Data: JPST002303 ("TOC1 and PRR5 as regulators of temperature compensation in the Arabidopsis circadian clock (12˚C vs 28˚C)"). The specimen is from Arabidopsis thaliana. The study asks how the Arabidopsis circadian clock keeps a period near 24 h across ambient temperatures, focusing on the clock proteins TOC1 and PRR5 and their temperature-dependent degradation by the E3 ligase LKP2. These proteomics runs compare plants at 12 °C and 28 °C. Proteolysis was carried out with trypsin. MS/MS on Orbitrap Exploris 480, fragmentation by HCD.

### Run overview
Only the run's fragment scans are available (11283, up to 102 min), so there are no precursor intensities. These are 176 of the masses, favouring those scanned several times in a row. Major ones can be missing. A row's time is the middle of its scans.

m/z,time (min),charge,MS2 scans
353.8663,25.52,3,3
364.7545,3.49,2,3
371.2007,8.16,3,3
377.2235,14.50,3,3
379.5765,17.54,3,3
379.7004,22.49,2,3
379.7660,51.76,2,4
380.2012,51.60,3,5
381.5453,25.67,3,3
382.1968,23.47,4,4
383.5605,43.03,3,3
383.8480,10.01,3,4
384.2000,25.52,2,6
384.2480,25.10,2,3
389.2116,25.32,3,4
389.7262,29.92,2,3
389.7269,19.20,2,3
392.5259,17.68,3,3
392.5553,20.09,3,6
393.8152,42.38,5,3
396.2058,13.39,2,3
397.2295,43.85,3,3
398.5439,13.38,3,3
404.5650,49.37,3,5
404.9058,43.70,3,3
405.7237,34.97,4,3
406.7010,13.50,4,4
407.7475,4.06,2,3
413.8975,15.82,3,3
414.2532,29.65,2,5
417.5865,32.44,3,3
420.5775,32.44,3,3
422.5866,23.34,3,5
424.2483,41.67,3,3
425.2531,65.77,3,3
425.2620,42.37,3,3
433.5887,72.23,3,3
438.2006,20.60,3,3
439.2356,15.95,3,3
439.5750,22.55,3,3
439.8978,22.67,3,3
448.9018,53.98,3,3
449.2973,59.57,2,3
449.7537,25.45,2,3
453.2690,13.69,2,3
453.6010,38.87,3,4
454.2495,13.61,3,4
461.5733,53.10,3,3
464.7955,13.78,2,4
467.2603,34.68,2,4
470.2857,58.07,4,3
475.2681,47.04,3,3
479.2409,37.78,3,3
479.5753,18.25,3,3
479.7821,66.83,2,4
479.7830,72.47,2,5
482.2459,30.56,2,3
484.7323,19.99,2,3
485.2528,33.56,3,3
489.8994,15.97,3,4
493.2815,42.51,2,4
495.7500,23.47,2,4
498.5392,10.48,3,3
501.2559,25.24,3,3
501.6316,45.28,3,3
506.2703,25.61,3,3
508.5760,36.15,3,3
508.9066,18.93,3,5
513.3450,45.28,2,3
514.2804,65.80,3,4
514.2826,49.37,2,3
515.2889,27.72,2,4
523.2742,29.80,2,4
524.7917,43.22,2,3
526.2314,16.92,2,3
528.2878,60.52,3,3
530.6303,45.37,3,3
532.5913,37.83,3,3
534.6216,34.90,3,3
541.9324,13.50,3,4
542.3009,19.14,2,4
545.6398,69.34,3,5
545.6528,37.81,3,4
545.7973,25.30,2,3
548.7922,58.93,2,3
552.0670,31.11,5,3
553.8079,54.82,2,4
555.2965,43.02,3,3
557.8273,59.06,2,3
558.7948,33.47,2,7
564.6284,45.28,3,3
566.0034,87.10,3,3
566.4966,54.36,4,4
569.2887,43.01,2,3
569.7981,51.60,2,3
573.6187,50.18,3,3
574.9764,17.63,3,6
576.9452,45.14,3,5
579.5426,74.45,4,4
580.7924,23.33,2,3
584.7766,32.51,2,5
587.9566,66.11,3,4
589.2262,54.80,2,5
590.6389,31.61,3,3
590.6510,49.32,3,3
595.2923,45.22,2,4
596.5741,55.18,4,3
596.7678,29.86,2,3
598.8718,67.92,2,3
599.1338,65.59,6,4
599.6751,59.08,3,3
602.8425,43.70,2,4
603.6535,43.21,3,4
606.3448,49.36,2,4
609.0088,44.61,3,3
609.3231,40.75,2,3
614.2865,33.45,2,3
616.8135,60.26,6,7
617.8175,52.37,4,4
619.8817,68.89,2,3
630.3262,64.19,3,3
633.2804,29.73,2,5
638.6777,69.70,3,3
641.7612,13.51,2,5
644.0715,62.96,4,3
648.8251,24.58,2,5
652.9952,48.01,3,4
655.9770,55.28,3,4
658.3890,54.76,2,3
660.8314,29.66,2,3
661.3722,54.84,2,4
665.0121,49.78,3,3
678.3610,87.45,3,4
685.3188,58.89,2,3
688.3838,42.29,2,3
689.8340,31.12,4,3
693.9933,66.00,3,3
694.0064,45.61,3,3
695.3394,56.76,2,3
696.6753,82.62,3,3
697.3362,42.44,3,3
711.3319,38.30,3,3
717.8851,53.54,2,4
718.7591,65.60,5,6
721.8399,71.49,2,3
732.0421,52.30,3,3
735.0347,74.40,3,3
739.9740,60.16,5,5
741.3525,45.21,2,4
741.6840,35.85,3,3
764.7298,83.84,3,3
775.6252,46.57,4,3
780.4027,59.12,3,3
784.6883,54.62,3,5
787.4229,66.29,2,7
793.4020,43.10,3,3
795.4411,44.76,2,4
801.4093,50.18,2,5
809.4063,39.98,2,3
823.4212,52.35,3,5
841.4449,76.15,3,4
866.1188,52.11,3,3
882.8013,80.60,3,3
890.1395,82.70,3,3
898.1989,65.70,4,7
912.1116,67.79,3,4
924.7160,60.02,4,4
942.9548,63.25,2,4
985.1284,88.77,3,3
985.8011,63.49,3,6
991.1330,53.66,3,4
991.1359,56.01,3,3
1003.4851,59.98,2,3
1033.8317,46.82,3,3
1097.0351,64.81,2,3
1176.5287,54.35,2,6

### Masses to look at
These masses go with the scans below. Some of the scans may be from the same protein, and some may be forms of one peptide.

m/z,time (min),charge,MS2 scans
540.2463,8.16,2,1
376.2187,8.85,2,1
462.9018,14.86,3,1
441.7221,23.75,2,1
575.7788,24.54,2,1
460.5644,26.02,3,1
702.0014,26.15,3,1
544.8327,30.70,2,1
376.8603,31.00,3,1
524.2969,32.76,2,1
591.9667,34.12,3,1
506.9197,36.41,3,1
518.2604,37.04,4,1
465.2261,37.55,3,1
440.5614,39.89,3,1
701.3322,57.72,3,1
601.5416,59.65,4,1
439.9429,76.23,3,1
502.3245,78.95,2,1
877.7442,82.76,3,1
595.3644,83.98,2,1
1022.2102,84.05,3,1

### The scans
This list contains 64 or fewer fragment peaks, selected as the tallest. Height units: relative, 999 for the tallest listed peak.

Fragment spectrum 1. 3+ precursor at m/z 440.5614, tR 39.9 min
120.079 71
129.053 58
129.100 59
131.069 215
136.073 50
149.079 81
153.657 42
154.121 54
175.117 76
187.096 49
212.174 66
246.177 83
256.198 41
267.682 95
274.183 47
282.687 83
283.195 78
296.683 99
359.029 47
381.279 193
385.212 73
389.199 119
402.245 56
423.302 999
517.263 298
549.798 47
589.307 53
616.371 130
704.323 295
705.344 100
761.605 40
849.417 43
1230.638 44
Ranked matches:
1. FRGLDDVDQVR (confidence 99%)
From: 16S rRNA processing protein RimM family (C24_LOCUS24707, A0A5S9YCN4)
Fragment assignments: 175.117 y1; 274.183 y2; 402.245 y3; 517.263 y4; 589.307 b5; 704.323 b6; 385.212 y3-NH3; 120.079 immonium F

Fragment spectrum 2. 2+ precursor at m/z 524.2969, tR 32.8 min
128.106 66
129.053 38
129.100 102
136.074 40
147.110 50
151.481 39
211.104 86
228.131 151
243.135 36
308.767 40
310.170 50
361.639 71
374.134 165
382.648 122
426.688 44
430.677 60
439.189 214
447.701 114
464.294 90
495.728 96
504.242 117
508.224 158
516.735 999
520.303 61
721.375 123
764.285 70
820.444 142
Ranked matches:
1. VQVGGSPLYK (confidence 99%)
From: non-specific serine/threonine protein kinase (AT9943_LOCUS10940, A0A7G2EPX0)
Fragment assignments: 147.110 y1; 310.170 y2; 520.303 y4; 721.375 y7; 820.444 y8; 228.131 b2; 129.100 y1-H2O; 211.104 b2-NH3; 136.074 immonium Y

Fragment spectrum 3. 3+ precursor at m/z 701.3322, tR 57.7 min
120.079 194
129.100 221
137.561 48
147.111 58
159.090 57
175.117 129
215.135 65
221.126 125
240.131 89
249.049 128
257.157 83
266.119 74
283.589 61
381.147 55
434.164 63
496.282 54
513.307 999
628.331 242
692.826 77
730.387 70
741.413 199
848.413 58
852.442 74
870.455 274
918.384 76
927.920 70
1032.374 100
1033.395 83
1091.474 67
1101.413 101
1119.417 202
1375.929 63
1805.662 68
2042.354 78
Ranked matches:
1. KGSLADDDDDSLEIDPQLR (confidence 90%)
From: hypothetical protein (AT9943_LOCUS2847, A0A7G2DZ50)
Fragment assignments: 175.117 y1; 513.307 y4; 257.157 y4++; 628.331 y5; 741.413 y6; 870.455 y7; 1119.417 b11; 496.282 y4-NH3; 852.442 y7-H2O; 1101.413 b11-H2O

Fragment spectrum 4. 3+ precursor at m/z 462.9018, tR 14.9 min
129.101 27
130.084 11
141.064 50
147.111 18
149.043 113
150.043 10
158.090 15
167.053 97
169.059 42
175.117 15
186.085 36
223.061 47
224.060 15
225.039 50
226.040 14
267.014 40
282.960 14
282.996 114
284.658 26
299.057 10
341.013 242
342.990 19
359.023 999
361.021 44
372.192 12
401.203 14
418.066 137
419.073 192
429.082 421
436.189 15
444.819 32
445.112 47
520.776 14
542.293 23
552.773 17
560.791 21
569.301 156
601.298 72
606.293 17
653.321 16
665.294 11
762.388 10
Ranked matches:
1. ANPGREGVGLNM[Oxidation]R (confidence 90%)
From: Photosystem I reaction center subunit II-1, chloroplastic (psaD1, Q9S7H1) (or a close relative)
Fragment assignments: 175.117 y1; 436.189 y3; 606.293 y5; 762.388 y7; 552.773 y10++; 601.298 y11++; 401.203 y11+++; 186.085 b2; 372.192 y3-CH4SO; 542.293 y5-CH4SO; 520.776 y10-CH4SO++; 569.301 y11-CH4SO++; 169.059 b2-NH3; 665.294 b7-NH3; 158.090 a2

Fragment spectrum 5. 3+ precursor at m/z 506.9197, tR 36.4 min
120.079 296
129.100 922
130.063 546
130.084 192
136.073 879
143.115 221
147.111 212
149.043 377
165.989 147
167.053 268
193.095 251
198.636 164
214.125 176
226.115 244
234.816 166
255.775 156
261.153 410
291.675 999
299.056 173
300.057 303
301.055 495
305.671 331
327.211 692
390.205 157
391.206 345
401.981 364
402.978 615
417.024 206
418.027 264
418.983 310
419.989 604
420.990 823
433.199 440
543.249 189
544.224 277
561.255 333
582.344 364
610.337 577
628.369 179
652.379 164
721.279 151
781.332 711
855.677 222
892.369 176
Ranked matches:
1. GRLPWQGYQGDNK (confidence 99%)
From: non-specific serine/threonine protein kinase (AT9943_LOCUS10940, A0A7G2EPX0)
Fragment assignments: 147.111 y1; 261.153 y2; 433.199 y4; 561.255 y5; 781.332 y7; 214.125 b2; 327.211 b3; 610.337 b5; 305.671 b5++; 129.100 y1-H2O; 130.084 y1-NH3; 543.249 y5-H2O; 544.224 y5-NH3; 892.369 y8-NH3; 582.344 a5; 136.073 immonium Y

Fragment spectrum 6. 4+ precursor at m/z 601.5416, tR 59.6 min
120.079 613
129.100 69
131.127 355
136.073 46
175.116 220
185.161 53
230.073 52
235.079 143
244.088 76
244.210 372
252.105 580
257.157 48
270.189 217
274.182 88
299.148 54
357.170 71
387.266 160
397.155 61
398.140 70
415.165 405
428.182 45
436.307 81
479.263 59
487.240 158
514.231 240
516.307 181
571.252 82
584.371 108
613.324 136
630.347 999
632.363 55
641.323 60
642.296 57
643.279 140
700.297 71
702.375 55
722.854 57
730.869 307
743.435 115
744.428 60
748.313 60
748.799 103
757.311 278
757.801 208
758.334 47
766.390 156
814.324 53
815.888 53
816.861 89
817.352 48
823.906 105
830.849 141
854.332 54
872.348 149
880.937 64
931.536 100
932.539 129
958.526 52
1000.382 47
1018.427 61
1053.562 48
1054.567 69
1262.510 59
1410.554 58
Ranked matches:
1. NHYVEGGDAGNRENFINELVR (confidence 99%)
From: Large ribosomal subunit protein uL30x (RPL7C, P60039) (or a close relative)
Fragment assignments: 175.116 y1; 274.182 y2; 387.266 y3; 516.307 y4; 630.347 y5; 743.435 y6; 702.375 y11++; 730.869 y12++; 766.390 y13++; 823.906 y14++; 880.937 y16++; 252.105 b2; 415.165 b3; 514.231 b4; 643.279 b5; 700.297 b6; 872.348 b8; 1000.382 b10; 757.311 b14++; 830.849 b15++; 257.157 y2-NH3; 613.324 y5-NH3; 235.079 b2-NH3; 397.155 b3-H2O; 398.140 b3-NH3; 854.332 b8-H2O; 748.313 b14-H2O++; 748.799 b14-NH3++; 230.073 internal GGD; 244.088 internal EN; 357.170 internal INE; 120.079 immonium F; 136.073 immonium Y

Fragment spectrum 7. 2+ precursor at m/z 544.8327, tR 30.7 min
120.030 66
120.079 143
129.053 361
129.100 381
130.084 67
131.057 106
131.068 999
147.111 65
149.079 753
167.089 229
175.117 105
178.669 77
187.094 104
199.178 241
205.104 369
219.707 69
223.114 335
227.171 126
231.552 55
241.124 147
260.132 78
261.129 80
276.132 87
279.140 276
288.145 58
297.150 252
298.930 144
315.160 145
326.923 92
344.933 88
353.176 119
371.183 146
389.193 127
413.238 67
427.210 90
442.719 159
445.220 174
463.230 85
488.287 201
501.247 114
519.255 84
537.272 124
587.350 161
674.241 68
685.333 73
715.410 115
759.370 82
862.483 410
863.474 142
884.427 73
Ranked matches:
1. IIFQVGQKR (confidence 95%)
From: non-specific serine/threonine protein kinase (AT9943_LOCUS10940, A0A7G2EPX0)
Fragment assignments: 175.117 y1; 488.287 y4; 587.350 y5; 715.410 y6; 862.483 y7; 227.171 b2; 199.178 a2; 120.079 immonium F

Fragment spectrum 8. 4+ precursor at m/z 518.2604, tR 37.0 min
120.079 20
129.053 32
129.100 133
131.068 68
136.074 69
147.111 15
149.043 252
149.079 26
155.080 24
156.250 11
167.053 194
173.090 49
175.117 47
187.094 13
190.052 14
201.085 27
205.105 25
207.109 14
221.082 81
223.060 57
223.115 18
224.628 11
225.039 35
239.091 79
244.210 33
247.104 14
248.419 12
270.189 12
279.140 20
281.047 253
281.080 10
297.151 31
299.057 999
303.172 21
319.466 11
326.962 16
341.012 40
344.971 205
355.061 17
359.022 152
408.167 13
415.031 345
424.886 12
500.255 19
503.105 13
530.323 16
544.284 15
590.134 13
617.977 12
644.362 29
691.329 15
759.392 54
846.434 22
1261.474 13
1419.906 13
Ranked matches:
1. AEQYAKEYAEKDNELIR (confidence 90%)
From: Large ribosomal subunit protein uL30x (RPL7C, P60039)
Fragment assignments: 175.117 y1; 530.323 y4; 644.362 y5; 759.392 y6; 544.284 y9++; 201.085 b2; 691.329 b6; 270.189 y2-H2O; 500.255 y8-NH3++; 173.090 a2; 136.074 immonium Y

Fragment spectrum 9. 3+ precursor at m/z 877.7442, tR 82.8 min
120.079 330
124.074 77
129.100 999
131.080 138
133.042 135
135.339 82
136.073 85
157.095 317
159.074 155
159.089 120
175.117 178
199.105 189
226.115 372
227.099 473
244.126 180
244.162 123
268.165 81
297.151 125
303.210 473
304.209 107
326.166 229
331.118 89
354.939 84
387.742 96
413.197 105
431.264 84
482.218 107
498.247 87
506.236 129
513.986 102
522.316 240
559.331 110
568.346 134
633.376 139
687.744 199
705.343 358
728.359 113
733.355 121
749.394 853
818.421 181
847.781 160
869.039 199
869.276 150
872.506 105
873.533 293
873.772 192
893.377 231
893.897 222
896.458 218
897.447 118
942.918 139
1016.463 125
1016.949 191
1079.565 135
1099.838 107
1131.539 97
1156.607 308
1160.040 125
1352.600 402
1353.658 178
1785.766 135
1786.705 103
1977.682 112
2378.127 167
Ranked matches:
1. GVSAGDLFVC[Carbamidomethyl]C[Carbamidomethyl]LGSENFLSEADKR (confidence 90%)
From: UDP-N-acetylmuramoyl-L-alanyl-D-glutamate--2,6-diaminopimelate ligase MurE homolog, chloroplastic (MURE, F4I3P9)
Fragment assignments: 175.117 y1; 303.210 y2; 705.343 y6; 818.421 y7; 733.355 y13++; 1785.766 y15; 893.377 y15++; 942.918 y16++; 1016.463 y17++; 157.095 b2; 244.126 b3; 226.115 b3-H2O; 297.151 b4-H2O; 129.100 a2; 331.118 internal SEN; 120.079 immonium F; 133.042 immonium C(cam)

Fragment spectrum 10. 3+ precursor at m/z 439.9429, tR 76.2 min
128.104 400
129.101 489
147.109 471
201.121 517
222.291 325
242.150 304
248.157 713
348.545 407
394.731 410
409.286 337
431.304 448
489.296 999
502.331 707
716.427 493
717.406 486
Ranked matches:
1. KLFLVDLGLATK (confidence 90%)
From: non-specific serine/threonine protein kinase (AT9943_LOCUS10940, A0A7G2EPX0)
Fragment assignments: 147.109 y1; 248.157 y2; 489.296 y5; 717.406 y7; 502.331 b4; 716.427 b6; 129.101 y1-H2O

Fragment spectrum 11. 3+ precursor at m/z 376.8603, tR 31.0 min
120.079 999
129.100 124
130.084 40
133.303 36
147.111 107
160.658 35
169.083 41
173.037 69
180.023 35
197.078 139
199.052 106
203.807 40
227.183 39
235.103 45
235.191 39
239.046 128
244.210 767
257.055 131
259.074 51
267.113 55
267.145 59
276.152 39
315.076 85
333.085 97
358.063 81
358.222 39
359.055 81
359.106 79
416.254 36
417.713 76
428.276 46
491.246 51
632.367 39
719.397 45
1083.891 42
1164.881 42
Ranked matches:
1. FFDSSRLEK (confidence 99%)
From: Ribose-phosphate pyrophosphokinase 2, chloroplastic (PRS2, Q42583)
Fragment assignments: 147.111 y1; 276.152 y2; 632.367 y5; 719.397 y6; 417.713 y7++; 491.246 y8++; 129.100 y1-H2O; 130.084 y1-NH3; 267.145 a2; 120.079 immonium F

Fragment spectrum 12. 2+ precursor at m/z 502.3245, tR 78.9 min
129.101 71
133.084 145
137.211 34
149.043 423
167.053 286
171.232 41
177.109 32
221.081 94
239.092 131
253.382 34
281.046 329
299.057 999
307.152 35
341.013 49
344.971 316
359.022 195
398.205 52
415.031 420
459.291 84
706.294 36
Ranked matches:
1. KLRFVNVK (confidence 60%)
From: Calcium-dependent lipid-binding family protein (At1g48090, A0A1P8AMQ1), if the peptide is right
Fragment assignments: 459.291 y4; 129.101 y1-H2O

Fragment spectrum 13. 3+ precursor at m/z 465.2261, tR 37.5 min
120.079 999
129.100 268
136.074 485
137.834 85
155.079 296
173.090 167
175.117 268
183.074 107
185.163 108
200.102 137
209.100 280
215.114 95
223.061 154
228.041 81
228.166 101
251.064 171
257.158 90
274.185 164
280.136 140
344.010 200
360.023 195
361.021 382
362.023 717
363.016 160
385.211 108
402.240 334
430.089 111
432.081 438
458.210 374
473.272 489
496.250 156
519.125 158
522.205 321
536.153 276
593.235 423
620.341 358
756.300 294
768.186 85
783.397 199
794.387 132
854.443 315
Ranked matches:
1. EAMAHAYFAQVR (confidence 99%)
From: Casein kinase II subunit alpha-1 (CKA1, Q08467)
Fragment assignments: 175.117 y1; 274.185 y2; 402.240 y3; 473.272 y4; 620.341 y5; 783.397 y6; 854.443 y7; 496.250 y8++; 257.158 y2-NH3; 385.211 y3-NH3; 183.074 b2-H2O; 522.205 b5-H2O; 593.235 b6-H2O; 756.300 b7-H2O; 173.090 a2; 280.136 internal AHA; 120.079 immonium F; 136.074 immonium Y

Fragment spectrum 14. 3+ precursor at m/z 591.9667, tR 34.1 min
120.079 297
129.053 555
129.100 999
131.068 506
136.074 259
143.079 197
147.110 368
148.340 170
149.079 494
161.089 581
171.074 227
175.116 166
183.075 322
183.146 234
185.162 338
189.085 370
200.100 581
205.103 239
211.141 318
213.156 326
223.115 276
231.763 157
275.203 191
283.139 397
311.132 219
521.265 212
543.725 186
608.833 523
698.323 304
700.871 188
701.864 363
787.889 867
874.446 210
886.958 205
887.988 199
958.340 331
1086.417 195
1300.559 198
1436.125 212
Ranked matches:
1. AQGDADSGVDRLWQKK (confidence 90%)
From: Small ribosomal subunit protein eS21z (RPS21B, Q9M337) (or a close relative)
Fragment assignments: 147.110 y1; 275.203 y2; 608.833 y10++; 701.864 y12++; 787.889 y14++; 200.100 b2; 129.100 y1-H2O; 183.075 b2-NH3

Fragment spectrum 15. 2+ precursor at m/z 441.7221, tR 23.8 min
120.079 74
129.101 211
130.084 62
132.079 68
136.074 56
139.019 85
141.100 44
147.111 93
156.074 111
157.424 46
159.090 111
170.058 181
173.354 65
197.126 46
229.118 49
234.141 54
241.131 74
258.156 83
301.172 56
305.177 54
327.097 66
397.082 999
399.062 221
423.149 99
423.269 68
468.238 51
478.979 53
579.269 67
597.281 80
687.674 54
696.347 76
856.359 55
Ranked matches:
1. WVEYASK (confidence 99%)
From: Probable NADH dehydrogenase [ubiquinone] 1 alpha subcomplex subunit 12 (At3g03100, Q9M9M9)
Fragment assignments: 147.111 y1; 234.141 y2; 305.177 y3; 468.238 y4; 597.281 y5; 696.347 y6; 129.101 y1-H2O; 130.084 y1-NH3; 579.269 y5-H2O; 258.156 a2; 136.074 immonium Y; 159.090 immonium W

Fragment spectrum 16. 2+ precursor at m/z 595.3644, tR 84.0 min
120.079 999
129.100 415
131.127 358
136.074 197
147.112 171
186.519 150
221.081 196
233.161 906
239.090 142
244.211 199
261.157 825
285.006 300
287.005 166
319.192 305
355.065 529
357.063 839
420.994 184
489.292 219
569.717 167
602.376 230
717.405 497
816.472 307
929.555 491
Relative to scan 10, the neutral mass is about 128.09 Da lighter. Shared peaks include scan 10's y1, y5 and y7.
Ranked matches:
1. LFLVDLGLATK (confidence 99%)
From: non-specific serine/threonine protein kinase (AT9943_LOCUS10940, A0A7G2EPX0)
Fragment assignments: 147.112 y1; 319.192 y3; 489.292 y5; 602.376 y6; 717.405 y7; 816.472 y8; 929.555 y9; 261.157 b2; 129.100 y1-H2O; 233.161 a2; 120.079 immonium F

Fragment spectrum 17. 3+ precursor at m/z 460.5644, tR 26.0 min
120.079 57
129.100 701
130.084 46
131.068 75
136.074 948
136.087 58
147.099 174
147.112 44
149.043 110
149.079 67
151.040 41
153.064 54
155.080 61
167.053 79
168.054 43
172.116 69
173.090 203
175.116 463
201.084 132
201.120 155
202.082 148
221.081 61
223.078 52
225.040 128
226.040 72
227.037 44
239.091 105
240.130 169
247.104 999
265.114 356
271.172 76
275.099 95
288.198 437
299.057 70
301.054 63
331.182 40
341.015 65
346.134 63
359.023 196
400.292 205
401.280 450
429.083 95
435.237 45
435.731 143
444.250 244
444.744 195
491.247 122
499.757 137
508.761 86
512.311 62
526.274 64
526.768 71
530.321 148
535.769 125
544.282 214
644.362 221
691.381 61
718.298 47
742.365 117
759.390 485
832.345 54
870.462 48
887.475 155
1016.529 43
Relative to scan 8, this peptide measures about 690.34 Da lighter. Shared peaks include that scan's y1, y4, y5, y6 and y9++.
Ranked matches:
1. EYAEKDNELIR (confidence 99%)
From: Large ribosomal subunit protein uL30x (RPL7C, P60039)
Fragment assignments: 175.116 y1; 288.198 y2; 401.280 y3; 530.321 y4; 644.362 y5; 759.390 y6; 887.475 y7; 1016.529 y8; 508.761 y8++; 544.282 y9++; 271.172 y2-NH3; 512.311 y4-H2O; 742.365 y6-NH3; 870.462 y7-NH3; 435.237 y7-H2O++; 435.731 y7-NH3++; 499.757 y8-H2O++; 535.769 y9-NH3++; 275.099 b2-H2O; 346.134 b3-H2O; 718.298 b6-H2O; 265.114 a2; 173.090 internal AE-CO; 201.084 internal AE; 136.074 immonium Y

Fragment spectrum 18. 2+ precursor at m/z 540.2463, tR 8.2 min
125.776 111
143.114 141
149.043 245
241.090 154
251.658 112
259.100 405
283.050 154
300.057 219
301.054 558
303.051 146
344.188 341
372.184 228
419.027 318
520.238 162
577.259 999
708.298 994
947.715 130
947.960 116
Ranked matches:
1. SGGGIMGGGGSSR (confidence 90%)
From: Putative casein kinase II subunit beta-4 (CKB4, O80507)
Fragment assignments: 520.238 y6; 577.259 y7; 708.298 y8; 259.100 b4; 372.184 b5; 241.090 b4-H2O; 344.188 a5

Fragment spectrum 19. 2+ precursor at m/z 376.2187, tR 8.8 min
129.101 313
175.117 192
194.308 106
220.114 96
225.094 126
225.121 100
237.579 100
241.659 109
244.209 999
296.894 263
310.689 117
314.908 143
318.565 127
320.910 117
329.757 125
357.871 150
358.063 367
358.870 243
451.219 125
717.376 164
Ranked matches: unidentified

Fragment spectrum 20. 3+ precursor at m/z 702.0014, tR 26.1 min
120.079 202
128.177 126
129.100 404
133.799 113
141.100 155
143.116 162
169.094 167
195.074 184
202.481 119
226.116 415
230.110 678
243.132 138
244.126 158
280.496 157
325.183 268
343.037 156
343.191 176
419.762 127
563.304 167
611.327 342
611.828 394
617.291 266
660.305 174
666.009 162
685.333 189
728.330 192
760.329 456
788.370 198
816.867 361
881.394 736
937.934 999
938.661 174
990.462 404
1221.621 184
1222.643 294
Ranked matches:
1. TQLEITQNNQEEEERSR (confidence 90%)
From: Trihelix transcription factor ASIL1 (ASIL1, Q9SYG2)
Fragment assignments: 760.329 y12++; 816.867 y13++; 881.394 y14++; 937.934 y15++; 230.110 b2; 343.191 b3; 325.183 b3-H2O

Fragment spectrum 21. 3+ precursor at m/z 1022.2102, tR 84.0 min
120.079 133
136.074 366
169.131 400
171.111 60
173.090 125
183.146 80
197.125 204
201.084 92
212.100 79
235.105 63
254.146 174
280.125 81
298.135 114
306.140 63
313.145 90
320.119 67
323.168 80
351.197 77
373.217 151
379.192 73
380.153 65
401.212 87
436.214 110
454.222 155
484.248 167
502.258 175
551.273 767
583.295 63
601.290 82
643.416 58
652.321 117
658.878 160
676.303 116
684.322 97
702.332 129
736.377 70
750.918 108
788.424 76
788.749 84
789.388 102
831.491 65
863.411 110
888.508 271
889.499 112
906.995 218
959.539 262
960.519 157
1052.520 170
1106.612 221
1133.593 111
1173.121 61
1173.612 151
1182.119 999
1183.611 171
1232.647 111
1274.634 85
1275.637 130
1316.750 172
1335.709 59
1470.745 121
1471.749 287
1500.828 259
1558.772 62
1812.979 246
Ranked matches:
1. EAPVGFTPPQLDPNTPSPIFAGSTGGLLRK (confidence 90%)
From: Photosystem I reaction center subunit II-1, chloroplastic (psaD1, Q9S7H1) (or a close relative)
Fragment assignments: 643.416 y6; 831.491 y8; 888.508 y9; 959.539 y10; 1106.612 y11; 1316.750 y13; 658.878 y13++; 1500.828 y15; 750.918 y15++; 1812.979 y18; 906.995 y18++; 1133.593 y22++; 1182.119 y23++; 1232.647 y24++; 201.084 b2; 298.135 b3; 454.222 b5; 601.290 b6; 702.332 b7; 1173.121 y23-H2O++; 1173.612 y23-NH3++; 280.125 b3-H2O; 379.192 b4-H2O; 436.214 b5-H2O; 684.322 b7-H2O; 173.090 a2; 169.131 internal PV-CO; 171.111 internal GL; 197.125 internal PV; 212.100 internal PN; 254.146 internal PVG; 306.140 internal GFT; 313.145 internal PNT; 323.168 internal PPQ; 401.212 internal PVGF; 502.258 internal PVGFT; 551.273 internal PPQLD; 120.079 immonium F

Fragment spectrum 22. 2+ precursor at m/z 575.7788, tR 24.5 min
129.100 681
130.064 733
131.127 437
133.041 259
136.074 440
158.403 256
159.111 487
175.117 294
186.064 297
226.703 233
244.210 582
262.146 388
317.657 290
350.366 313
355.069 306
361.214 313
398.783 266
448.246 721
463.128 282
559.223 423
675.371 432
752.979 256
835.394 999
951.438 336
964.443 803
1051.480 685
Ranked matches:
1. VSEC[Carbamidomethyl]NLSVSR (confidence 99%)
From: 16S rRNA processing protein RimM family (C24_LOCUS24707, A0A5S9YCN4)
Fragment assignments: 175.117 y1; 262.146 y2; 361.214 y3; 448.246 y4; 675.371 y6; 835.394 y7; 964.443 y8; 1051.480 y9; 159.111 a2; 133.041 immonium C(cam)

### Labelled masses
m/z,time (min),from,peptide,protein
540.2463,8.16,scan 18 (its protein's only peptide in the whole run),SGGGIMGGGGSSR,CKB4 (rests on one peptide)
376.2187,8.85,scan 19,no label,-
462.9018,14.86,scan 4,ANPGREGVGLNM[Oxidation]R,psaD1 (or a close relative)
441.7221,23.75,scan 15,WVEYASK,At3g03100
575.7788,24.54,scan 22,VSEC[Carbamidomethyl]NLSVSR,16S rRNA processing protein RimM family (A0A5S9YCN4)
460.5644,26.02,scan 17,EYAEKDNELIR,RPL7C
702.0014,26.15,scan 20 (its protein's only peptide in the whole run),TQLEITQNNQEEEERSR,ASIL1 (rests on one peptide)
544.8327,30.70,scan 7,IIFQVGQKR,non-specific serine/threonine protein kinase (A0A7G2EPX0)
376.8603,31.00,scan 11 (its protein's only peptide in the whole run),FFDSSRLEK,PRS2 (rests on one peptide)
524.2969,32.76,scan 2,VQVGGSPLYK,non-specific serine/threonine protein kinase (A0A7G2EPX0)
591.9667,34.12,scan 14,AQGDADSGVDRLWQKK,RPS21B (or a close relative)
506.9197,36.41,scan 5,GRLPWQGYQGDNK,non-specific serine/threonine protein kinase (A0A7G2EPX0)
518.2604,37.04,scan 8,AEQYAKEYAEKDNELIR,RPL7C
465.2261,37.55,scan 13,EAMAHAYFAQVR,CKA1
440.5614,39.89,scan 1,FRGLDDVDQVR,16S rRNA processing protein RimM family (A0A5S9YCN4)
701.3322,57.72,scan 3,KGSLADDDDDSLEIDPQLR,hypothetical protein (A0A7G2DZ50)
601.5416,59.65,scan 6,NHYVEGGDAGNRENFINELVR,RPL7C (or a close relative)
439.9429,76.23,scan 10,KLFLVDLGLATK,non-specific serine/threonine protein kinase (A0A7G2EPX0)
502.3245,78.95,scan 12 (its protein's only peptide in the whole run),KLRFVNVK (uncertain),"Calcium-dependent lipid-binding family protein (A0A1P8AMQ1), if the peptide is right (rests on one peptide)"
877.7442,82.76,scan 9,GVSAGDLFVC[Carbamidomethyl]C[Carbamidomethyl]LGSENFLSEADKR,MURE
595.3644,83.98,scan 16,LFLVDLGLATK,non-specific serine/threonine protein kinase (A0A7G2EPX0)
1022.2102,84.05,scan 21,EAPVGFTPPQLDPNTPSPIFAGSTGGLLRK,psaD1 (or a close relative)

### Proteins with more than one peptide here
- Scans 1 and 22: 2 peptides of 16S rRNA processing protein RimM family (C24_LOCUS24707, A0A5S9YCN4). These scans cover residues 148-158 and 361-370 of its 695 residues.
- Scans 2, 5, 7, 10 and 16: 5 peptides of non-specific serine/threonine protein kinase (AT9943_LOCUS10940, A0A7G2EPX0). These scans cover residues 301-310, 457-468, 523-535 and 605-613 of its 875 residues.
- Scans 4 and 21: 2 peptides of Photosystem I reaction center subunit II-1, chloroplastic (psaD1, Q9S7H1). These scans cover residues 62-91 and 175-187 of its 208 residues. Each could also come from a close relative.
- Scans 6, 8 and 17: 3 peptides of Large ribosomal subunit protein uL30x (RPL7C, P60039). These scans cover residues 48-64 and 219-239 of its 242 residues. 1 of the peptides could also come from a close relative.